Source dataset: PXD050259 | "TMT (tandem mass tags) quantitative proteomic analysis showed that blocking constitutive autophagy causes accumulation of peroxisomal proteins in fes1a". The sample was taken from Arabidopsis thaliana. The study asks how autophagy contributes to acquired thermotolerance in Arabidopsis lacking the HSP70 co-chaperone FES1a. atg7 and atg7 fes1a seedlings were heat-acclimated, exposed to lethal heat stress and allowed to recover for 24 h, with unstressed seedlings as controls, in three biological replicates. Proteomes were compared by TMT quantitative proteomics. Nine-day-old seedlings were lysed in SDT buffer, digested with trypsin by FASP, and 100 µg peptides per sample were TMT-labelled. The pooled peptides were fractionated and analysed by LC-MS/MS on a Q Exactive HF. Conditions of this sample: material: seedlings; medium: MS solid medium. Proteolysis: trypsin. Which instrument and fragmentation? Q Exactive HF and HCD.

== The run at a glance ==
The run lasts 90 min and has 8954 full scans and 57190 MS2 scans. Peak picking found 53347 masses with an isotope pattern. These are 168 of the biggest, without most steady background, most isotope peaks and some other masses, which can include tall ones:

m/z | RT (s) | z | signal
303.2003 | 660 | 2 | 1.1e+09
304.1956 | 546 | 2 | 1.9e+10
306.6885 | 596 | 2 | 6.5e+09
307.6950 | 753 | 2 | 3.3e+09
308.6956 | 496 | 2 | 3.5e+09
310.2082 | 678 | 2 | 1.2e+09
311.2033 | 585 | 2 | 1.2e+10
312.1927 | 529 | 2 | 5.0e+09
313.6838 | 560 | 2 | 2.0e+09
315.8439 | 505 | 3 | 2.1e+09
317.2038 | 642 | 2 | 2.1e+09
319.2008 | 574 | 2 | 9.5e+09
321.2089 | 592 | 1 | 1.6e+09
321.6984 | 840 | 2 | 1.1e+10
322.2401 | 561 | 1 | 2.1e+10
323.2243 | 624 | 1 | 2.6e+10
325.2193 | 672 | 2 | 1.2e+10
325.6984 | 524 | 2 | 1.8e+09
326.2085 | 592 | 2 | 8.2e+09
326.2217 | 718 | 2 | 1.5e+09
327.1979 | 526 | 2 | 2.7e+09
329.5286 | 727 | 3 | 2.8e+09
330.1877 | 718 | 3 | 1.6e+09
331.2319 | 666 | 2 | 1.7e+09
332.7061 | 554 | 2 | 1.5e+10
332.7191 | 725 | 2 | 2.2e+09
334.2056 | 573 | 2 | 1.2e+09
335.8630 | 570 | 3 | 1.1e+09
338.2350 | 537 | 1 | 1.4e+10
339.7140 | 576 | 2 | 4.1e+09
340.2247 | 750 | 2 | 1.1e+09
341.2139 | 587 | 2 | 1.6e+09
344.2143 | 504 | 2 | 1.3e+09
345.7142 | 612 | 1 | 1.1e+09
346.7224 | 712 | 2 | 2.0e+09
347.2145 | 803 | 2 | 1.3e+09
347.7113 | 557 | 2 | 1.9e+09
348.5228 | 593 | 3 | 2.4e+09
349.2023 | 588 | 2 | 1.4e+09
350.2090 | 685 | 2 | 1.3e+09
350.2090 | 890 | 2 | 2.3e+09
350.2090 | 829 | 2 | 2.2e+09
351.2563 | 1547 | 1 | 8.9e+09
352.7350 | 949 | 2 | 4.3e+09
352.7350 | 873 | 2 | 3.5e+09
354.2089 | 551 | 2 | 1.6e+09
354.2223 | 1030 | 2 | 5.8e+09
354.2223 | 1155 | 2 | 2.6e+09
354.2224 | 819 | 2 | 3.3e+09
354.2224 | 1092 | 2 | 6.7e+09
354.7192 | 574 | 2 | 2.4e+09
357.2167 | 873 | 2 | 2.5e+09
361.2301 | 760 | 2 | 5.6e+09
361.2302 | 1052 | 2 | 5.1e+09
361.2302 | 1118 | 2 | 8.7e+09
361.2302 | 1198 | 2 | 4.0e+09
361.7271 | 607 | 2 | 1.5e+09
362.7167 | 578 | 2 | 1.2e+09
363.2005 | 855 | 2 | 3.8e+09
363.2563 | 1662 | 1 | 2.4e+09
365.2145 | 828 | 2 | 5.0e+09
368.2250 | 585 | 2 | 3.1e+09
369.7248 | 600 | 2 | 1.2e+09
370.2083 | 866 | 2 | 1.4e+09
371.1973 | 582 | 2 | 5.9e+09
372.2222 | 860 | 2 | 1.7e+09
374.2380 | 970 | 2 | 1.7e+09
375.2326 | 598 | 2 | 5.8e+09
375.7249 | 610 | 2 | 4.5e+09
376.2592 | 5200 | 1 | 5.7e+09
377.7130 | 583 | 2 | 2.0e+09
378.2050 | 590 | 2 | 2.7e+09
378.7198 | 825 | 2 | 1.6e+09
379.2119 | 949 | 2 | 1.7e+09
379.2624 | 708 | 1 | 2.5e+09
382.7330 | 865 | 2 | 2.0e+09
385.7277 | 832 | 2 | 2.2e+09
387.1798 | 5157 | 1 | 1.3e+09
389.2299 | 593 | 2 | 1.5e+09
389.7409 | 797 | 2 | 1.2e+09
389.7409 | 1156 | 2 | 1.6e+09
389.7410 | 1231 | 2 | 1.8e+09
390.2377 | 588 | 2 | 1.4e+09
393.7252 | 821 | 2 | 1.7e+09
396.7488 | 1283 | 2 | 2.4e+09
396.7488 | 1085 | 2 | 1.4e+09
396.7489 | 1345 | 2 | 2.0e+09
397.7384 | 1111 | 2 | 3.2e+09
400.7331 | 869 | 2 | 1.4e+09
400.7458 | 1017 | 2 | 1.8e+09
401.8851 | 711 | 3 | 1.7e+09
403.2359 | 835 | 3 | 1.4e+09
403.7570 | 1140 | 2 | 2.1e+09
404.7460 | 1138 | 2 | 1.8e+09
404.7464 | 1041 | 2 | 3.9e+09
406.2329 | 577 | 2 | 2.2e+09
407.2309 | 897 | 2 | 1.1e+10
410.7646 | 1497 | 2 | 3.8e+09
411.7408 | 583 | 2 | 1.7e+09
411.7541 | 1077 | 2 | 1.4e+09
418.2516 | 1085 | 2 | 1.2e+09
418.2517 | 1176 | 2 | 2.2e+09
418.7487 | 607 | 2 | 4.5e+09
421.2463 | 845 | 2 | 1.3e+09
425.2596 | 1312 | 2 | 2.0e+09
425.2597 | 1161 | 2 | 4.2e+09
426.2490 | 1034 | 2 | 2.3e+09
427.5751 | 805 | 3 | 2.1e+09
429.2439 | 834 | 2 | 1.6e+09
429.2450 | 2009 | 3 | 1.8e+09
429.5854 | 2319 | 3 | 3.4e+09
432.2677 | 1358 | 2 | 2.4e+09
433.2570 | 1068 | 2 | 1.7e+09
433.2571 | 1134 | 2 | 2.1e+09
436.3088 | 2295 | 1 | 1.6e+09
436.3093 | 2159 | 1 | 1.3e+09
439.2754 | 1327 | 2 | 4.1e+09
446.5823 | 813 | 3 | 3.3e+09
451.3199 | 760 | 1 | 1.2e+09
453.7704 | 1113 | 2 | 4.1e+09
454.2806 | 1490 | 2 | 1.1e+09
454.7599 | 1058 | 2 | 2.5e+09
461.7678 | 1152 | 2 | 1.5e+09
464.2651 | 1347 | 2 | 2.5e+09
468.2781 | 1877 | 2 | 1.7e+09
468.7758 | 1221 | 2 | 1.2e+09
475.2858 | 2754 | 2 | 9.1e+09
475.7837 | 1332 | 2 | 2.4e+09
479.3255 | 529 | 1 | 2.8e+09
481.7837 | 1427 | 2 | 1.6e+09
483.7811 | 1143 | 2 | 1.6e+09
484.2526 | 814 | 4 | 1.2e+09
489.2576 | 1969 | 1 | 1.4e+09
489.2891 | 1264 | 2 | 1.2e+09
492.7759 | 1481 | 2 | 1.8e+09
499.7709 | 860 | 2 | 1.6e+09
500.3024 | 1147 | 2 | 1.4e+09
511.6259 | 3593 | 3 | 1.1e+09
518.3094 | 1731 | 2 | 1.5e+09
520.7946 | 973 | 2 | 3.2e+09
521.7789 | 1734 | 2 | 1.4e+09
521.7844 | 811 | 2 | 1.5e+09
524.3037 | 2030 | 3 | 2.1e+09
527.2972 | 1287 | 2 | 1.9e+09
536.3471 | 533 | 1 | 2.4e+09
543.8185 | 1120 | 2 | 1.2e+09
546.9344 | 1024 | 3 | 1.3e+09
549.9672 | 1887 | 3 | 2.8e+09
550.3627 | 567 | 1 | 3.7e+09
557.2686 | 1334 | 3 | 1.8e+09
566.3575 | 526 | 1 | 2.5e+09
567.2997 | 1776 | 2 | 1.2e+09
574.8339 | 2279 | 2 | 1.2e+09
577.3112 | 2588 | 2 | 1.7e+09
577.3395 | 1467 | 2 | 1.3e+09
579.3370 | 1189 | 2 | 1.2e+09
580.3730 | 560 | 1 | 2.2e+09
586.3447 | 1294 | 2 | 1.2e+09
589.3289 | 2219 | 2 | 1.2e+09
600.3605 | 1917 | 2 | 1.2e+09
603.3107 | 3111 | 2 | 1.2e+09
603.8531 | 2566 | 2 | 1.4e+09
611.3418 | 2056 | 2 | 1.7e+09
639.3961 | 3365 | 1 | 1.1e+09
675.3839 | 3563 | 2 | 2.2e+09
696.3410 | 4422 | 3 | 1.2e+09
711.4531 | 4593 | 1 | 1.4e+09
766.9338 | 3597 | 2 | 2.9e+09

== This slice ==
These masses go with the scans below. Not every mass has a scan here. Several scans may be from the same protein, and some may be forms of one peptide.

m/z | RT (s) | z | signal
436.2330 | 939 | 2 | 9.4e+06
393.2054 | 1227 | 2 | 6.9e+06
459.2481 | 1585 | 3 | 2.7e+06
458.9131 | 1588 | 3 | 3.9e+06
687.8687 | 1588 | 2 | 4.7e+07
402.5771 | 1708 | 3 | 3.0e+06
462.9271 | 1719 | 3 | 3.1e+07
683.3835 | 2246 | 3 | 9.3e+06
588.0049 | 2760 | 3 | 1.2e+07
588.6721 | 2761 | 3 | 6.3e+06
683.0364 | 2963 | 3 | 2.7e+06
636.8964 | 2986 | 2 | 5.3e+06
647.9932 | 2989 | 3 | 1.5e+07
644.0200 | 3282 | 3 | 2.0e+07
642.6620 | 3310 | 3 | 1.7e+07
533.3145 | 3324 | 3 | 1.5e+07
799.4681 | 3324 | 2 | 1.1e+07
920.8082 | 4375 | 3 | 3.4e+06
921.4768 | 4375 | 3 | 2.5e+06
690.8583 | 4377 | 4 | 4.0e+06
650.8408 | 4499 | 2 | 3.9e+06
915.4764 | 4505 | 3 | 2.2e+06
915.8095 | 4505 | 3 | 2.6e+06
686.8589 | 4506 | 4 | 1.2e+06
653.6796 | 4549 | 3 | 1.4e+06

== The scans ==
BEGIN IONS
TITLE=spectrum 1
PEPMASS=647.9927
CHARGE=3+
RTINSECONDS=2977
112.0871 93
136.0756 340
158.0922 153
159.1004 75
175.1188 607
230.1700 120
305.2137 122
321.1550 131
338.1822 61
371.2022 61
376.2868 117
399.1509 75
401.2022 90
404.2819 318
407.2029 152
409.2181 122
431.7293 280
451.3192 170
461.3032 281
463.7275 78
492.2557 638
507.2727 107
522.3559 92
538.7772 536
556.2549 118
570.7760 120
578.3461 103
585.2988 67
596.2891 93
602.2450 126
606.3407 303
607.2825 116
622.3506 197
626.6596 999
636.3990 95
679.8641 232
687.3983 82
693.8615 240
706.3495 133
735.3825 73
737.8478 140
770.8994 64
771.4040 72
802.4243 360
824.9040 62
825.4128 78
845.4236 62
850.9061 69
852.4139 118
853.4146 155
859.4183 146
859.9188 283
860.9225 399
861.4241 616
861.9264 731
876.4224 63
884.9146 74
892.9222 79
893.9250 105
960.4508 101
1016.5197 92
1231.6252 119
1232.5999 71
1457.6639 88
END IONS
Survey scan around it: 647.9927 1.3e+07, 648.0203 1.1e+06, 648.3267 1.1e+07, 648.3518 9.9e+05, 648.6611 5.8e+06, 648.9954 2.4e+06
Interpreted peaks: immonium R-NH3 112.09, immonium Y 136.08, y1-NH3 158.09, y1 175.12, tag ion 305.21, y2-NH3 321.16, y2 338.18, int VDR 371.20, a1 376.29, int GPED 399.15, b1 404.28, y3 409.22, y7-CH4SO++ 431.73, b2 461.30, y7++ 463.73, y4-CH4SO 492.26, y9-CH4SO++ 538.78, y4 556.25, y9++ 570.78, y5-CH4SO 607.28, prec-CH4SO+++ 626.66, b4 687.40, b10++ 693.86, y6-CH4SO 706.35, b5 802.42, b7 1016.52
Assignment: (+304.21)-VGPEDVDRVDM(+15.99)AYR (very strong)
Protein: Alanine--tRNA ligase (ALATS, P36428)

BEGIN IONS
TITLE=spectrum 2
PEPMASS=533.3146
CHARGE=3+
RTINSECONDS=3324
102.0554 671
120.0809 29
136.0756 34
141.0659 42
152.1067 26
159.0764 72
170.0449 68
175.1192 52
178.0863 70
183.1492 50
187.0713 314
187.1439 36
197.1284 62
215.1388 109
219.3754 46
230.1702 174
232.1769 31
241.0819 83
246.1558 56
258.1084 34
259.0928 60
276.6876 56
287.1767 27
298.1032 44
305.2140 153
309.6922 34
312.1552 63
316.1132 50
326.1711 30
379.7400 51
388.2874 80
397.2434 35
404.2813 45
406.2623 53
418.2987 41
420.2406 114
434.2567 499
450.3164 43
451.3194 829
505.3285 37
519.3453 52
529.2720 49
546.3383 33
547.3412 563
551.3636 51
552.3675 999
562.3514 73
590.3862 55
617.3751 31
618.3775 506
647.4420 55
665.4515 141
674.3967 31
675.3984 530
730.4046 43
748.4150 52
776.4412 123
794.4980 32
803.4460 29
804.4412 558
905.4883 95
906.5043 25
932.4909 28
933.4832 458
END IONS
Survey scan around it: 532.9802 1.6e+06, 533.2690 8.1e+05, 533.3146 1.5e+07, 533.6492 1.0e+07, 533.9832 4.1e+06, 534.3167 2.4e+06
Interpreted peaks: immonium E 102.06, int GE-CO 159.08, int GE 187.07, int LT-CO 187.14, int LT-H2O 197.13, int LT 215.14, int EE-H2O 241.08, int AGE 258.11, int EE 259.09, y2++ 276.69, int GEE-H2O 298.10, tag ion 305.21, int GEE 316.11, a1 406.26, b1 434.26, y1 451.32, a2 519.35, b2 547.34, y2 552.37, a3 590.39, b3 618.38, y3-H2O 647.44, y3 665.45, b4 675.40, a5 776.44, y4 794.50, b5 804.44, a6 905.49, y5-NH3 906.50, b6 933.48
Assignment: (+304.21)-ELAGEELTK(+304.21) (very strong)
Protein: Polyribonucleotide nucleotidyltransferase 1, chloroplastic (PNP1, Q8GZQ3)

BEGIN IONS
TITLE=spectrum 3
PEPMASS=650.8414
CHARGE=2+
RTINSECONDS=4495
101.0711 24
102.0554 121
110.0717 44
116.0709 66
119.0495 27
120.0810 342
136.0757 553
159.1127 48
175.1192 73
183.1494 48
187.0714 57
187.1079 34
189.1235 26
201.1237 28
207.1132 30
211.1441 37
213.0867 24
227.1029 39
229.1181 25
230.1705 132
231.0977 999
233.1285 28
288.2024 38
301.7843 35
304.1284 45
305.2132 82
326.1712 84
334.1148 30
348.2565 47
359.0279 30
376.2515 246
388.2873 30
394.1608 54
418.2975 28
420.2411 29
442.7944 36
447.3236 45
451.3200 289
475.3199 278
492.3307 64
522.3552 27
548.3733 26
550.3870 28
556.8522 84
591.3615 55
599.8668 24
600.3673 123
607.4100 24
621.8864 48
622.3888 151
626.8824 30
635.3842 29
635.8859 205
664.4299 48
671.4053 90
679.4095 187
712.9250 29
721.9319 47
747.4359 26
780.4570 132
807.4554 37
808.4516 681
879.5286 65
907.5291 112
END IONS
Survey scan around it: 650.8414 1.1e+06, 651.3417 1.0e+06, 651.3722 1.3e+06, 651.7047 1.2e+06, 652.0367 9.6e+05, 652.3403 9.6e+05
Interpreted peaks: immonium E 102.06, immonium F 120.08, immonium Y 136.08, int GE 187.07, int EV-CO 201.12, y2-H2O 213.09, int EV 229.12, y2 231.10, tag ion 305.21, a1 348.26, b1 376.25, y3 394.16, a2 447.32, b2 475.32, b3 622.39, b4 679.41, a5 780.46, b5 808.45, a6 879.53, b6 907.53
Assignment: (+304.21)-AVFGEVYPD (very strong)
Protein: Alanine--tRNA ligase (ALATS, P36428)

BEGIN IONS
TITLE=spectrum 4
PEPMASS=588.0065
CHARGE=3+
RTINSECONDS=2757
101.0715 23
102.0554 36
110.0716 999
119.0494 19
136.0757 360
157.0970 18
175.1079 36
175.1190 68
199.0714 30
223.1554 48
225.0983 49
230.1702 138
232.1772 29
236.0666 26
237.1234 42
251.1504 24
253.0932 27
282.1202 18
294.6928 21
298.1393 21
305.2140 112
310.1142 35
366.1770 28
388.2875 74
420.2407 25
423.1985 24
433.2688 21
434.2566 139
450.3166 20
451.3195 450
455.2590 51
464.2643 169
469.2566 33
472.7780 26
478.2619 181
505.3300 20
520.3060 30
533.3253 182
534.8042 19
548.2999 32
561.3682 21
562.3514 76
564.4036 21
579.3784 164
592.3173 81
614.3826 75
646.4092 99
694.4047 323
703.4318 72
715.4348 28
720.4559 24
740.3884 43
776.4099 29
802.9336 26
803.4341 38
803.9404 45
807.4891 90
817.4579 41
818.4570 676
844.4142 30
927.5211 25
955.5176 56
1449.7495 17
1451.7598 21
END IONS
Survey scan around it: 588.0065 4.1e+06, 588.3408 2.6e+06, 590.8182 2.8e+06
Interpreted peaks: immonium Q 101.07, immonium E 102.06, immonium H 110.07, int HI-CO 223.16, int DH-CO 225.10, int HI 251.15, int DH 253.09, tag ion 305.21, int GDH 310.11, int DHI 366.18, int LGDH 423.20, b1 434.26, y1 451.32, y5-NH3++ 464.26, b6-H2O++ 469.26, y5++ 472.78, b6++ 478.26, a2 505.33, b2 533.33, b7++ 534.80, y2-H2O 561.37, y2-NH3 562.35, y2 579.38, b8++ 592.32, b3 646.41, y3 694.40, b4 703.43, y4 807.49, b5 818.46, y5-NH3 927.52, b6 955.52
Assignment: (+304.21)-EVLGDHIDQK(+304.21) (very strong)
Protein: Alanine--tRNA ligase (ALATS, P36428)

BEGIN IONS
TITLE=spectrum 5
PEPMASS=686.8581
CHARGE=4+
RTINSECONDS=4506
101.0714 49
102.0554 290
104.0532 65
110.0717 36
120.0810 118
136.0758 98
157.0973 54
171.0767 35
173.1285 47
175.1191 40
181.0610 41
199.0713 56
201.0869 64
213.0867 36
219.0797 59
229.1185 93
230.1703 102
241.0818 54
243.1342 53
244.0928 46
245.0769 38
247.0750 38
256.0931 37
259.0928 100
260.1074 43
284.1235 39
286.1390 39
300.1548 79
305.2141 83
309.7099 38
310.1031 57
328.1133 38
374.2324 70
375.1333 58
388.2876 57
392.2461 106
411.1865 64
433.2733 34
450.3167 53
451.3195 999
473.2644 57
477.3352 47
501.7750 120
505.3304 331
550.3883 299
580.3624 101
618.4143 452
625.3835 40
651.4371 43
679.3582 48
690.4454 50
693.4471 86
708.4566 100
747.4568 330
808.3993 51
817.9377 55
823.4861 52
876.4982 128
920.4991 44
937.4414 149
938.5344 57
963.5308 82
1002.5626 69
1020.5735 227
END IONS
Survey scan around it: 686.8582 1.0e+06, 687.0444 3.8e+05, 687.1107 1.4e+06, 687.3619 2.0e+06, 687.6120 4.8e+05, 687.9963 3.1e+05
Interpreted peaks: immonium Q 101.07, immonium E 102.06, immonium M 104.05, int GV 157.10, int EA 201.09, int DM-CO 219.08, int VE 229.12, int EE-H2O 241.08, int IE 243.13, int QD 244.09, int DM 247.08, int EE 259.09, int MQ 260.11, int GVE 286.14, int VEA 300.15, tag ion 305.21, int DMQ 375.13, b1 392.25, y1 451.32, a2 477.34, b2 505.33, y2 550.39, b3 618.41, y3 651.44, y4-H2O 690.45, y4 708.46, b4 747.46, y5 823.49, b5 876.50, y6-H2O 920.50, b6 963.53
Assignment: (+304.21)-SIIEESGVEAIDMQDDGTVK(+304.21) (very strong)
Protein: Polyribonucleotide nucleotidyltransferase 1, chloroplastic (PNP1, Q8GZQ3)
Likely interfering peptide: (+304.21)-GTSEEELESVLEK(+304.21) (3+, m/z 686.71): y2 580.36, b4 679.36, y3 693.45, b5 808.40, b6 937.44

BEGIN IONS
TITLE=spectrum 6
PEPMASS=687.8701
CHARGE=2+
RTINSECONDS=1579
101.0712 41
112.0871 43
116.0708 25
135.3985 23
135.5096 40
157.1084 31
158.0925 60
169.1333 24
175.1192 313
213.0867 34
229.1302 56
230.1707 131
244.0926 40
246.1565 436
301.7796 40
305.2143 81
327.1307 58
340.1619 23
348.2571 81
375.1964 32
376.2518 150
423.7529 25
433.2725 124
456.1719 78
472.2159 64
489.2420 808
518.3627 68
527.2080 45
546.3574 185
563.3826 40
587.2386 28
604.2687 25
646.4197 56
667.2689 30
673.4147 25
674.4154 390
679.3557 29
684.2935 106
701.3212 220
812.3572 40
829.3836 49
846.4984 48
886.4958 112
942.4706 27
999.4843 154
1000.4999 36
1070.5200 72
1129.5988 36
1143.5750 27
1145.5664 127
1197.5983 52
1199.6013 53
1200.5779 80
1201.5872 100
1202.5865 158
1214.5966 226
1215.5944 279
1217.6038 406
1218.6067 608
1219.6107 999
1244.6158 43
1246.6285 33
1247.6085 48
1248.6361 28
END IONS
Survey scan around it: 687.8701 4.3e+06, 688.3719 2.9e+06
Interpreted peaks: immonium Q 101.07, immonium R-NH3 112.09, y1-H2O 157.11, y1-NH3 158.09, y1 175.12, int PD 213.09, y2-NH3 229.13, int NE 244.09, y2 246.16, tag ion 305.21, int PDN 327.13, a1 348.26, y3 375.20, b1 376.25, b2 433.27, int PDNE 456.17, y4-NH3 472.22, y4 489.24, a3 518.36, int PDNEA 527.21, b3 546.36, y5-NH3 587.24, y5 604.27, a4 646.42, b4 674.42, prec-NH3++ 679.36, y6-NH3 684.29, y6 701.32, y7-NH3 812.36, y7 829.38, b6 886.50, y8 942.47, y9 999.48
Assignment: (+304.21)-AGLQPDNEAR (very strong)
Protein: Alanine--tRNA ligase (ALATS, P36428)

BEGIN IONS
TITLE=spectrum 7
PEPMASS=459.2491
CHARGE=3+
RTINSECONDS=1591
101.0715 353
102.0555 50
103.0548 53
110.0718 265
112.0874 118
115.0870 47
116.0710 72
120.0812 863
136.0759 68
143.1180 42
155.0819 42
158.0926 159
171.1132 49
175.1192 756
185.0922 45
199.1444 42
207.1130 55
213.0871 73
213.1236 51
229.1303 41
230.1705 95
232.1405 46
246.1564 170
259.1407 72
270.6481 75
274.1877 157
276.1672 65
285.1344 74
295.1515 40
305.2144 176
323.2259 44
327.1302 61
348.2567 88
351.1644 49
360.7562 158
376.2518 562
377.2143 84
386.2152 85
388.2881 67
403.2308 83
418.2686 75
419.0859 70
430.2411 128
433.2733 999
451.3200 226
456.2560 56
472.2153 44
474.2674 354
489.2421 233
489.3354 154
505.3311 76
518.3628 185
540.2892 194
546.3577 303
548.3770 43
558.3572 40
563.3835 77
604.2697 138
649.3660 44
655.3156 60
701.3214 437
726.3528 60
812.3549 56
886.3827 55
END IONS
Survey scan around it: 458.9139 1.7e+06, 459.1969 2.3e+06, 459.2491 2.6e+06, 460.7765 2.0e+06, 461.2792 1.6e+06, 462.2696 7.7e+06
Interpreted peaks: immonium Q 101.07, immonium E 102.06, immonium R-NH3 112.09, int GL-CO 143.12, y1-NH3 158.09, int GL 171.11, y1 175.12, int PD-CO 185.09, int PD 213.09, y2-NH3 229.13, y2 246.16, tag ion 305.21, int PDN 327.13, a1 348.26, y6++ 351.16, b1 376.25, b2 433.27, y4-NH3 472.22, y4 489.24, a3 518.36, b3 546.36, y5 604.27, y6 701.32, y7-NH3 812.35
Assignment: (+304.21)-AGLQPDNEAR via the M+1 peak (very strong)
Protein: Alanine--tRNA ligase (ALATS, P36428)

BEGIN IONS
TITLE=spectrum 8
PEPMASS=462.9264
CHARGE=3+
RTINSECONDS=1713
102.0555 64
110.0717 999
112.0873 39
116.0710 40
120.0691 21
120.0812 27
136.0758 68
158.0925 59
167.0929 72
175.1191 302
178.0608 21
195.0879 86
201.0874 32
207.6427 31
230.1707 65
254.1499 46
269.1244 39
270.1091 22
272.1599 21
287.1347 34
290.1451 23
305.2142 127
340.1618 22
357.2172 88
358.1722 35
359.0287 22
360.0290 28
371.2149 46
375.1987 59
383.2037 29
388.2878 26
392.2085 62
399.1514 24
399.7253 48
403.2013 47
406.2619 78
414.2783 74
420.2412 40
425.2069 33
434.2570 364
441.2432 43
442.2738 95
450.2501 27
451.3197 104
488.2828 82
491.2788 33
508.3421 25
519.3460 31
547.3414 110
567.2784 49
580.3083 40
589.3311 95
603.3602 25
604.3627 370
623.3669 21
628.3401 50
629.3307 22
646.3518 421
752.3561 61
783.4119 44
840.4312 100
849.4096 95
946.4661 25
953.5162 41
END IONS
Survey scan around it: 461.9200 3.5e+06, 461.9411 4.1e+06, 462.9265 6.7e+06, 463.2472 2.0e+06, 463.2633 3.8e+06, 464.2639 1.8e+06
Interpreted peaks: immonium E 102.06, immonium H 110.07, immonium R-NH3 112.09, y1-NH3 158.09, int GH-CO 167.09, y1 175.12, int GH 195.09, int AE 201.09, int GTL-H2O 254.15, int GTL 272.16, y2-NH3 287.13, tag ion 305.21, y3-NH3 358.17, b4++ 371.21, y3 375.20, y7-H2O++ 383.20, y7++ 392.21, b5++ 399.73, a1 406.26, b1 434.26, b6-H2O++ 441.24, b6++ 450.25, y4 488.28, a2 519.35, b2 547.34, y5 589.33, b3 604.36, y6-H2O 628.34, y6-NH3 629.33, y6 646.35, y7 783.41, y8 840.43, y9 953.52
Assignment: (+304.21)-EIGHGTLAER (very strong)
Protein: Polyribonucleotide nucleotidyltransferase 1, chloroplastic (PNP1, Q8GZQ3)

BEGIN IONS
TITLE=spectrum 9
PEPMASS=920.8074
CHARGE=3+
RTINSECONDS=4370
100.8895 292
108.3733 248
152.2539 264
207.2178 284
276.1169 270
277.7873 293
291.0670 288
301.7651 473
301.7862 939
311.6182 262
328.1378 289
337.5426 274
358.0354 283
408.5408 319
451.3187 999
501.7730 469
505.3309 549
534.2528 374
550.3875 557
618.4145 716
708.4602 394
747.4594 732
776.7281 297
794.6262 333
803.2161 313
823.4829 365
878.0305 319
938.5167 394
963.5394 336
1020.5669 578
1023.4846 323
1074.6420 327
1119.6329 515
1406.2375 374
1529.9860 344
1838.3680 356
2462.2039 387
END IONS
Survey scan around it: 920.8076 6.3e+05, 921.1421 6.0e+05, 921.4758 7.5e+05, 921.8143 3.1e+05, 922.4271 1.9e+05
Relative to scan 5, this peptide measures about 16.00 Da heavier. Shared peaks include scan 5's b2, b3, b4, b6, y1, y2, y4 and y5.
Interpreted peaks: y1 451.32, b2 505.33, y2 550.39, b3 618.41, y4 708.46, b4 747.46, y5 823.48, y6 938.52, b6 963.54, b7 1020.57, b8 1119.63
Assignment: (+304.21)-SIIEESGVEAIDM(+15.99)QDDGTVK(+304.21) (very strong)
Protein: Polyribonucleotide nucleotidyltransferase 1, chloroplastic (PNP1, Q8GZQ3)

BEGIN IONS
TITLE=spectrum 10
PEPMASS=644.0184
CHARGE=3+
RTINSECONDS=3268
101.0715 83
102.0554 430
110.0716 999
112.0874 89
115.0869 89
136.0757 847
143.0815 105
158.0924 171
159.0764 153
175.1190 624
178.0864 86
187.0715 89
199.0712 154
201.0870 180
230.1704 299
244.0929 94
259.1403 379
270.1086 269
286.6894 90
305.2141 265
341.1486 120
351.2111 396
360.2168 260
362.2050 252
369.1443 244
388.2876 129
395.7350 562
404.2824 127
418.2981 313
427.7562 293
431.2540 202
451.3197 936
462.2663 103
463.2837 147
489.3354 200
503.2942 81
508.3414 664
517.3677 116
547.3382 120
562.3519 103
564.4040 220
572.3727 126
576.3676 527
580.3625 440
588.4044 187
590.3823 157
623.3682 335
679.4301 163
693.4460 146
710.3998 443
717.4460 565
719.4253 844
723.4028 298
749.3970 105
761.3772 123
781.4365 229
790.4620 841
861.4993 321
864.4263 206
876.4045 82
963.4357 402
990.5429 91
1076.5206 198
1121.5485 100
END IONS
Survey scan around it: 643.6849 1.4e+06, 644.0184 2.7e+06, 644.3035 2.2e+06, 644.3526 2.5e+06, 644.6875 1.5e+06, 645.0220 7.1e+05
Interpreted peaks: immonium E 102.06, tag ion 305.21, b1 418.30, y1 451.32, b2 489.34, y2 508.34, b3-H2O 572.37, b3 590.38, y3 623.37, y4 710.40, b4 719.43, y5 781.44, b5 790.46, b6 861.50, b7 990.54
Assignment: (+304.21)-LATEAAESAASDGK(+304.21) via the M+1 peak (very strong)
Protein: Alanine--tRNA ligase (ALATS, P36428)

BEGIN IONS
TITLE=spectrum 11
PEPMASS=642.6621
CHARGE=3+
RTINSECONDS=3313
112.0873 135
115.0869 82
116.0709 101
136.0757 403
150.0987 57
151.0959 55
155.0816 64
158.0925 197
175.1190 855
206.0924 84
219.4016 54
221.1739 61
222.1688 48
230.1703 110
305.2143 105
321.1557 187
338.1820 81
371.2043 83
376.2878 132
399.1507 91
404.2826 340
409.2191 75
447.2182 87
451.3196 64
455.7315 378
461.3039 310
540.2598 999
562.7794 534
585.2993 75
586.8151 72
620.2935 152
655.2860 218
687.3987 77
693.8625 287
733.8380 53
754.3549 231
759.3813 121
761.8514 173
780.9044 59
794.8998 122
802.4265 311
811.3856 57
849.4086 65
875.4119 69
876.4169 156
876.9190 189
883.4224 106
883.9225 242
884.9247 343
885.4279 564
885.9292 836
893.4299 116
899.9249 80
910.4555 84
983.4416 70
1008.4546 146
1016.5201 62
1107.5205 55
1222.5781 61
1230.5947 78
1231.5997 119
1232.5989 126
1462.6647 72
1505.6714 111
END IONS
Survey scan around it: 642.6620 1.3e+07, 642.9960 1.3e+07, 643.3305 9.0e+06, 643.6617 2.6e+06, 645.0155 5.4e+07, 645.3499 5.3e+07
Compared with scan 1, the neutral mass is about 15.99 Da lighter. The peaks in common include that scan's b2, b4, b5, b7, b10++, y1, y2 and y3. Moved by the same mass, divided by the ion's charge: that scan's y4 to 540.26, y7++ to 455.73, y9++ to 562.78.
Interpreted peaks: immonium R-NH3 112.09, immonium Y 136.08, int GP 155.08, y1-NH3 158.09, y1 175.12, tag ion 305.21, y2-NH3 321.16, y2 338.18, int VDR 371.20, a1 376.29, int GPED 399.15, b1 404.28, y3 409.22, y7-NH3++ 447.22, y7++ 455.73, b2 461.30, y4 540.26, y9++ 562.78, b8++ 586.82, y10++ 620.29, y5 655.29, b4 687.40, b10++ 693.86, y6 754.35, b11++ 759.38, y13++ 761.85, b12++ 794.90, b5 802.43, y7-NH3 893.43, y7 910.46, y8-NH3 1008.45, b7 1016.52, y9-NH3 1107.52, y13-NH3 1505.67
Assignment: (+304.21)-VGPEDVDRVDMAYR (very strong)
Protein: Alanine--tRNA ligase (ALATS, P36428)

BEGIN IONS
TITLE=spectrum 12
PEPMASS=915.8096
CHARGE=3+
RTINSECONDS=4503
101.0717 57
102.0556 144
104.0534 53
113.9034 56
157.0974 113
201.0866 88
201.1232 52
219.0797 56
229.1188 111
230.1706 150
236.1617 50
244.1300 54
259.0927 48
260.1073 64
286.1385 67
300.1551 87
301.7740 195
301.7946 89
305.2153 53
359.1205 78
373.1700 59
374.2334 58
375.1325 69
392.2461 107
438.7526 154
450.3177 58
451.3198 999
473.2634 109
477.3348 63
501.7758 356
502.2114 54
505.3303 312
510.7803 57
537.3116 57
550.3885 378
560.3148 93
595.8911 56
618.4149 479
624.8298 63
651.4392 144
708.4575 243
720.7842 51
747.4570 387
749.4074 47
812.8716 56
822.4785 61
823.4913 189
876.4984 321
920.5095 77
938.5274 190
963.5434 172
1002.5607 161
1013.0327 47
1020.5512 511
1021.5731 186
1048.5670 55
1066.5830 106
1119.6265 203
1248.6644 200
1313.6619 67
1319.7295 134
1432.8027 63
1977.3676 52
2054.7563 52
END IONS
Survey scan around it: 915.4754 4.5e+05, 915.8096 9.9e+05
Interpreted peaks: immonium Q 101.07, immonium E 102.06, immonium M 104.05, int GV 157.10, int EA 201.09, int TV 201.12, int VE 229.12, int SGV 244.13, int EE 259.09, int MQ 260.11, int GVE 286.14, int VEA 300.16, tag ion 305.22, int QDD 359.12, int ESGV 373.17, int DMQ 375.13, b1 392.25, y1 451.32, a2 477.33, b2 505.33, y2 550.39, b3 618.41, y3 651.44, y4 708.46, b4 747.46, y5 823.49, b5 876.50, y6-H2O 920.51, b6 963.54, b7 1020.55, y7-H2O 1048.57, y7 1066.58, b8 1119.63, b9 1248.66, b11 1432.80
Assignment: (+304.21)-SIIEESGVEAIDMQDDGTVK(+304.21) via the M+1 peak (very strong)
Protein: Polyribonucleotide nucleotidyltransferase 1, chloroplastic (PNP1, Q8GZQ3)

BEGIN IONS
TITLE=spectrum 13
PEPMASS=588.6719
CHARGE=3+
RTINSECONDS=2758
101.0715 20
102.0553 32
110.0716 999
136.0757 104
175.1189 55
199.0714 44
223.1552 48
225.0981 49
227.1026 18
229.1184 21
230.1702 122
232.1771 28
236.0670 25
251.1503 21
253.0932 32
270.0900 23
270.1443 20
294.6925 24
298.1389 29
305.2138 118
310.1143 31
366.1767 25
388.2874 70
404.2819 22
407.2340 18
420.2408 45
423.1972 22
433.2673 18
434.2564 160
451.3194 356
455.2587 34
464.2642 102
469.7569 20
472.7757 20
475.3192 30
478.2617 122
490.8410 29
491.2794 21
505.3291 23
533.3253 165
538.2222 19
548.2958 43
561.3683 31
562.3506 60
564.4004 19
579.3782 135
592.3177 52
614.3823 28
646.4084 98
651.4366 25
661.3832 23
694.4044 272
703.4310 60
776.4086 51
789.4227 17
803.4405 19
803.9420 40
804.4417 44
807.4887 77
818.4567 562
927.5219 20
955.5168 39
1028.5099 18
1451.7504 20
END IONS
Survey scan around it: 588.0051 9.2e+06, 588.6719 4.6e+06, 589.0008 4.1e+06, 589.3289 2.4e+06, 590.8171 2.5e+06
Interpreted peaks: immonium Q 101.07, immonium E 102.06, immonium H 110.07, int HI-CO 223.16, int DH-CO 225.10, int ID 229.12, int HI 251.15, int DH 253.09, tag ion 305.21, int GDH 310.11, int DHI 366.18, int LGDH 423.20, b1 434.26, y1 451.32, y5-NH3++ 464.26, y5++ 472.78, b6++ 478.26, a2 505.33, b2 533.33, y2-H2O 561.37, y2-NH3 562.35, y2 579.38, b8++ 592.32, b3 646.41, y3 694.40, b4 703.43, y4 807.49, b5 818.46, y5-NH3 927.52, b6 955.52
Assignment: (+304.21)-EVLGDHIDQK(+304.21) via the M+2 peak (very strong)
Protein: Alanine--tRNA ligase (ALATS, P36428)

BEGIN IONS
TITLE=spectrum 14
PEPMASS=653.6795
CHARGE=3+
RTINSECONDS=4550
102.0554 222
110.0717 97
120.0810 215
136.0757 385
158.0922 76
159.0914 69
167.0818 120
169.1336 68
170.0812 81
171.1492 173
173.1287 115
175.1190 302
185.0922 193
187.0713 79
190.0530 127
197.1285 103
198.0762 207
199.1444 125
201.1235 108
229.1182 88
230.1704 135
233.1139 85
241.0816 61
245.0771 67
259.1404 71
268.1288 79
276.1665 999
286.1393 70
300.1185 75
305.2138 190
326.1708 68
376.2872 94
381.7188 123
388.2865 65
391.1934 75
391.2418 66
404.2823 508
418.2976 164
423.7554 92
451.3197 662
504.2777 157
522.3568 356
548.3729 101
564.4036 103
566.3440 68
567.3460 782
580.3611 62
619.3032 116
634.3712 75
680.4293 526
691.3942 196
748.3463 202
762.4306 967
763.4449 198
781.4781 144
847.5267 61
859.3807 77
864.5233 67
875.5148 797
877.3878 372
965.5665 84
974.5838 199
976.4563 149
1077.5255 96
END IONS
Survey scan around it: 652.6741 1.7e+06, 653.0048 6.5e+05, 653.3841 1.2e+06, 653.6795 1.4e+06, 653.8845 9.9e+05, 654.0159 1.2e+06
Interpreted peaks: immonium E 102.06, immonium Y 136.08, y1-NH3 158.09, int TV-CO 173.13, y1 175.12, int TV 201.12, int VE 229.12, int ED 245.08, y2-NH3 259.14, y2 276.17, tag ion 305.21, a1 376.29, y3 391.19, b1 404.28, y4 504.28, b2 567.35, y5 619.30, b3 680.43, y6 748.35, b4 781.48, y7-H2O 859.38, y7 877.39, b6-H2O 965.57, y8 976.46
Assignment: (+304.21)-VYLTTTVEEDLDTR (very strong)
Protein: Furry (F13G24.260, Q9SD78)

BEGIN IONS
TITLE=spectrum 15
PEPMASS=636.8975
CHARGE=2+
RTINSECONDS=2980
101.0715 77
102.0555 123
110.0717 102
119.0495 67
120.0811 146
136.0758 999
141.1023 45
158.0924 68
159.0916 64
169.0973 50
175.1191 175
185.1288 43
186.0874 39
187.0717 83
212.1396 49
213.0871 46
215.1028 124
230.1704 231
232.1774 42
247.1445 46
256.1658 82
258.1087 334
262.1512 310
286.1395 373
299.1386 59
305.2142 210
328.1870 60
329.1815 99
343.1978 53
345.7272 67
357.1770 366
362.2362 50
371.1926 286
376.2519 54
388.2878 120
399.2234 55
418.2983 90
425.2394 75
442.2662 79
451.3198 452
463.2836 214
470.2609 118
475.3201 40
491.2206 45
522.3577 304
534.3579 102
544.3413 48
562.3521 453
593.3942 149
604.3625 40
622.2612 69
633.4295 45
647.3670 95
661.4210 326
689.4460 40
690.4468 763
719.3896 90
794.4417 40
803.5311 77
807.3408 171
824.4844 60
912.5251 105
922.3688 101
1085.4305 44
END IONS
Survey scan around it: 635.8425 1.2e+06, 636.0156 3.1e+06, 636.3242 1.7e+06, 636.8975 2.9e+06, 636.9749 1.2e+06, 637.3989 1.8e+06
Interpreted peaks: b2 215.10, int AAI 256.17, int DAA 258.11, b3 286.14, tag ion 305.21, a4 329.18, b4 357.18, int DAAI 371.19, a5 442.27, y1 451.32, b5 470.26, y2 522.36, y3 593.39, y4 690.45, y5 803.53
Assignment: VDAAIIPAAK(+304.21) (very strong)
Protein: Alanine--tRNA ligase (ALATS, P36428)

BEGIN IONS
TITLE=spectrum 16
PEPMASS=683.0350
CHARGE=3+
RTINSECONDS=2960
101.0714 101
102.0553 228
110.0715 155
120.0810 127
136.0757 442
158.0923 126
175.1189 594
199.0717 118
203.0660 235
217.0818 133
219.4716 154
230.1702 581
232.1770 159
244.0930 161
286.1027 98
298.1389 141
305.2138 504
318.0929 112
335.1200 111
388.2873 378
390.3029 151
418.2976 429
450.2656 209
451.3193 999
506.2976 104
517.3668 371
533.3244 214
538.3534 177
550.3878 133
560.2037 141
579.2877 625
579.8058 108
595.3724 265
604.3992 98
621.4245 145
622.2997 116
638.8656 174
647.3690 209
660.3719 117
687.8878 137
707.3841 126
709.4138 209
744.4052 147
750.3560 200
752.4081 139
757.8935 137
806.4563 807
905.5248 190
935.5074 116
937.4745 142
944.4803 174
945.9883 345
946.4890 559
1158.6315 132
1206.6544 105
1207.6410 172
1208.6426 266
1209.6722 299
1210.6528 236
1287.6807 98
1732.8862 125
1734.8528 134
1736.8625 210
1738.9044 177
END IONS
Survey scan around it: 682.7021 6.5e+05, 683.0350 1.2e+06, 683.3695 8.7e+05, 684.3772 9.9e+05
Interpreted peaks: immonium E 102.06, tag ion 305.21, a1 390.30, b1 418.30, y1 451.32, b2 517.37, y2 538.35, y3 595.37, b3 604.40, y4 709.41, b5 806.46, b6 905.52
Assignment: (+304.21)-LVSSDVTDSENGSK(+304.21) via the M+1 peak (strong) or (+304.21)-IDNLEGSDEYK(+304.21)R (very weak)
Protein: Linoleate 9S-lipoxygenase 1 (LOX1, Q06327)

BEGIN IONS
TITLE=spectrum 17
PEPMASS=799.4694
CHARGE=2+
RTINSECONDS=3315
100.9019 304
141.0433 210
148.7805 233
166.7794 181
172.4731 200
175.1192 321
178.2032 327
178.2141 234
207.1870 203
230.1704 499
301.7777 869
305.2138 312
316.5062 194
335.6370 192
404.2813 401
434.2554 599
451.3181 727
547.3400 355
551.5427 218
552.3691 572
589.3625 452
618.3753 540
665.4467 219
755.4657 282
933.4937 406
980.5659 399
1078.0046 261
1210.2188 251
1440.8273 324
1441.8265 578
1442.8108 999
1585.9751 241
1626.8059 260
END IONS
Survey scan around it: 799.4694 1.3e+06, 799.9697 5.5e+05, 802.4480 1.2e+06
Same neutral mass as scan 2, in a different charge state and at about the same time. The peaks in common include scan 2's b1, b2, b3, b6, y1, y2 and y3.
Interpreted peaks: tag ion 305.21, b1 434.26, y1 451.32, b2 547.34, y2 552.37, b3 618.38, y3 665.45, b6 933.49, y6 980.57
Assignment: (+304.21)-ELAGEELTK(+304.21) (very strong)
Protein: Polyribonucleotide nucleotidyltransferase 1, chloroplastic (PNP1, Q8GZQ3)

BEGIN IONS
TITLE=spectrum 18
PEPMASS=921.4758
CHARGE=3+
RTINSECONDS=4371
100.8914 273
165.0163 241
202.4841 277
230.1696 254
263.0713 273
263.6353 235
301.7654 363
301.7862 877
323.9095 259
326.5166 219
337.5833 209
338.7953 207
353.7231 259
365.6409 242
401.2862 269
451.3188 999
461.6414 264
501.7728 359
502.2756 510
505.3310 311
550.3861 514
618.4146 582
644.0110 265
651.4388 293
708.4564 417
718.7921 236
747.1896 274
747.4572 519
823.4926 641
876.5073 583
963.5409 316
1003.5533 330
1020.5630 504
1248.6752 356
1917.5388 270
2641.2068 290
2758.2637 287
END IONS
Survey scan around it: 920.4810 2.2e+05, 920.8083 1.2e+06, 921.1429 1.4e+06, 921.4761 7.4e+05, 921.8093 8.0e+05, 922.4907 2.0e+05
Interpreted peaks: int DM(+15.99) 263.07, y1 451.32, b2 505.33, y2 550.39, b3 618.41, y3 651.44, y4 708.46, b4 747.46, y5 823.49, b5 876.51, b6 963.54, b7 1020.56, b9 1248.68
Assignment: (+304.21)-SIIEESGVEAIDM(+15.99)QDDGTVK(+304.21) via the M+2 peak (very strong)
Protein: Polyribonucleotide nucleotidyltransferase 1, chloroplastic (PNP1, Q8GZQ3)

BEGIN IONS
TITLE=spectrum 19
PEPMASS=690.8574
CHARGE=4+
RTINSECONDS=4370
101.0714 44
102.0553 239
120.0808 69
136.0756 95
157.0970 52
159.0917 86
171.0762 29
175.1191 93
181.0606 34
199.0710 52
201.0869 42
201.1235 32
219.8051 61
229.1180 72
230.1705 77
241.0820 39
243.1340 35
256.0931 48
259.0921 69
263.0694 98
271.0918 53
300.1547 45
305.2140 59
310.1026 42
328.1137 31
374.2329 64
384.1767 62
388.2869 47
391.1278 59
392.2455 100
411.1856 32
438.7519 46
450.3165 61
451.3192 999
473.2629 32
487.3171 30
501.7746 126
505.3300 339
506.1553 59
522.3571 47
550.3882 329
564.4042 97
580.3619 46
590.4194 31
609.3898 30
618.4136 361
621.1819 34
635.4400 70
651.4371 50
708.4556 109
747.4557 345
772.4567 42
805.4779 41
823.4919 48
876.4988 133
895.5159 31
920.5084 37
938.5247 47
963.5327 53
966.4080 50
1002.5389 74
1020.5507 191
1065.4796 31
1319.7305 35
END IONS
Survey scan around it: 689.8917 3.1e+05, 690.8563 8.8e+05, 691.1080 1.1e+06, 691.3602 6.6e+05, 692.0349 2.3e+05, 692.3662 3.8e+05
The same neutral mass as scan 9, at another charge and at about the same time. Recurring here: scan 9's b2, b3, b4, b6, b7, y1, y2 and y4.
Interpreted peaks: immonium Q 101.07, immonium E 102.06, int GV 157.10, int EA 201.09, int TV 201.12, int VE 229.12, int EE-H2O 241.08, int IE 243.13, int EE 259.09, int DM(+15.99) 263.07, int VEA 300.15, tag ion 305.21, int DM(+15.99)Q 391.13, b1 392.25, y1 451.32, b2-H2O 487.32, b2 505.33, int DM(+15.99)QD 506.16, y2 550.39, a3 590.42, b3 618.41, y3 651.44, y4 708.46, b4 747.46, y5-H2O 805.48, b5 876.50, y6-H2O 920.51, b6 963.53, b7-H2O 1002.54, b7 1020.55
Assignment: (+304.21)-SIIEESGVEAIDM(+15.99)QDDGTVK(+304.21) (very strong)
Protein: Polyribonucleotide nucleotidyltransferase 1, chloroplastic (PNP1, Q8GZQ3)

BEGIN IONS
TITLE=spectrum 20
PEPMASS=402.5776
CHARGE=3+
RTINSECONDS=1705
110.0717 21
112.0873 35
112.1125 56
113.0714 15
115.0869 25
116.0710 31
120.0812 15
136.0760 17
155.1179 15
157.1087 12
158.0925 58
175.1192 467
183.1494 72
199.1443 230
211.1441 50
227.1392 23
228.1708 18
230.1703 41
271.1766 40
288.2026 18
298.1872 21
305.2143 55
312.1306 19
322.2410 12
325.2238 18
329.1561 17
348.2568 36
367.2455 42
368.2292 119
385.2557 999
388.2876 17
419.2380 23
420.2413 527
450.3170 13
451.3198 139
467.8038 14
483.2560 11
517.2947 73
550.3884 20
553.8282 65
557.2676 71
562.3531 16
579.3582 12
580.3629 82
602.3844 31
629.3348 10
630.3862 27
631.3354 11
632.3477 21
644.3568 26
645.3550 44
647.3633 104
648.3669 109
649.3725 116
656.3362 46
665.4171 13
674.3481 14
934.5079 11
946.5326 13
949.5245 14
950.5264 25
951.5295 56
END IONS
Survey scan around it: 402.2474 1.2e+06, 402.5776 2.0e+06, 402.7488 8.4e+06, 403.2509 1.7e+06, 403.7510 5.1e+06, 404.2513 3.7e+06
Interpreted peaks: immonium R-NH3 112.09, tag ion 305.21, y1 451.32, y5++ 467.80, y2 550.39, y7++ 553.83, b6 656.34, y3 665.42
Assignment: VGDRIDVK(+304.21) (strong)
Protein: Polyribonucleotide nucleotidyltransferase 1, chloroplastic (PNP1, Q8GZQ3)

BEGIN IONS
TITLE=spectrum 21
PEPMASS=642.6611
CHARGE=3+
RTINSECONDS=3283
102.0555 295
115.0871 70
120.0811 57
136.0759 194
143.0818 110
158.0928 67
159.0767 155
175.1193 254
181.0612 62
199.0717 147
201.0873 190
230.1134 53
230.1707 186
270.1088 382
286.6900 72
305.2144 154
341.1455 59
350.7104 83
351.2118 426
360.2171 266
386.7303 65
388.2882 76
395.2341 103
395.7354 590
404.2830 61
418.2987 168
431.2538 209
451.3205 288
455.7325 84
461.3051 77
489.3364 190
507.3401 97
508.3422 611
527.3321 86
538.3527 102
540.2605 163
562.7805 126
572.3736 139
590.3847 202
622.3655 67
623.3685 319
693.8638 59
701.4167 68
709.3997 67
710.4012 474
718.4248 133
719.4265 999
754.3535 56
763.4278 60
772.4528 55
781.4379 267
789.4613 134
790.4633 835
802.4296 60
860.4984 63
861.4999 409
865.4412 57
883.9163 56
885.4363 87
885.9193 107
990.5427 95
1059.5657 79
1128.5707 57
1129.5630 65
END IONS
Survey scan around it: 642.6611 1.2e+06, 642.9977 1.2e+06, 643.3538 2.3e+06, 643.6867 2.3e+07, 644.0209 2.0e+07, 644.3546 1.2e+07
Same precursor as scan 11. The peaks in common include that scan's b2, b5, b10++, y1, y4, y6, y7++ and y9++.
Interpreted peaks: immonium E 102.06, immonium Y 136.08, y1-NH3 158.09, y1 175.12, tag ion 305.21, b1 404.28, y7++ 455.73, b2 461.31, y4 540.26, y9++ 562.78, b10++ 693.86, y6 754.35, b5 802.43
Assignment: (+304.21)-VGPEDVDRVDMAYR (strong)
Protein: Alanine--tRNA ligase (ALATS, P36428)

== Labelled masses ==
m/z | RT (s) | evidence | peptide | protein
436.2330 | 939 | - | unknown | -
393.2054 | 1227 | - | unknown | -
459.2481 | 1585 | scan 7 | (+304.21)-AGLQPDNEAR via the M+1 peak | ALATS
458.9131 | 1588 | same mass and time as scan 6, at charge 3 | (+304.21)-AGLQPDNEAR | ALATS
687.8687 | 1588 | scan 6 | (+304.21)-AGLQPDNEAR | ALATS
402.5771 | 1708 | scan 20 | VGDRIDVK(+304.21) | PNP1
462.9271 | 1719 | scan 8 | (+304.21)-EIGHGTLAER | PNP1
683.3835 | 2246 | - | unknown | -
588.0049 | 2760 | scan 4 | (+304.21)-EVLGDHIDQK(+304.21) | ALATS
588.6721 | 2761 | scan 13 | (+304.21)-EVLGDHIDQK(+304.21) via the M+2 peak | ALATS
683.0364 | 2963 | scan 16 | (+304.21)-LVSSDVTDSENGSK(+304.21) via the M+1 peak | LOX1
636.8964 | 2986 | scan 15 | VDAAIIPAAK(+304.21) | ALATS
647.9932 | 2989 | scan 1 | (+304.21)-VGPEDVDRVDM(+15.99)AYR | ALATS
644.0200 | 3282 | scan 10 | (+304.21)-LATEAAESAASDGK(+304.21) via the M+1 peak | ALATS
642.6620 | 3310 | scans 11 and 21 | (+304.21)-VGPEDVDRVDMAYR | ALATS
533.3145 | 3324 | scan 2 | (+304.21)-ELAGEELTK(+304.21) | PNP1
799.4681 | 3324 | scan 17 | (+304.21)-ELAGEELTK(+304.21) | PNP1
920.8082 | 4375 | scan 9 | (+304.21)-SIIEESGVEAIDM(+15.99)QDDGTVK(+304.21) | PNP1
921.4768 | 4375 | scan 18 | (+304.21)-SIIEESGVEAIDM(+15.99)QDDGTVK(+304.21) via the M+2 peak | PNP1
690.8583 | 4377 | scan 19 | (+304.21)-SIIEESGVEAIDM(+15.99)QDDGTVK(+304.21) | PNP1
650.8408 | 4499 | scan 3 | (+304.21)-AVFGEVYPD | ALATS
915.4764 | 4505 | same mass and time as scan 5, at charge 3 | (+304.21)-SIIEESGVEAIDMQDDGTVK(+304.21) | PNP1
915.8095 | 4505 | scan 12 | (+304.21)-SIIEESGVEAIDMQDDGTVK(+304.21) via the M+1 peak | PNP1
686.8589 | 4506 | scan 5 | (+304.21)-SIIEESGVEAIDMQDDGTVK(+304.21) | PNP1
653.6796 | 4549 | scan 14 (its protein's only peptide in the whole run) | (+304.21)-VYLTTTVEEDLDTR | F13G24.260 (rests on one peptide)

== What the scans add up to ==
- Scans 1, 3, 4, 6, 7, 10, 11, 13, 15 and 21: 6 peptides of Alanine--tRNA ligase (ALATS, P36428). These scans cover residues 198-207, 336-349, 658-667, 726-734, 838-847 and 880-893 of its 1003 residues.
- Scans 2, 5, 8, 9, 12, 17, 18, 19 and 20: 4 peptides of Polyribonucleotide nucleotidyltransferase 1, chloroplastic (PNP1, Q8GZQ3). These scans cover residues 331-339, 533-542, 717-736 and 809-816 of its 922 residues.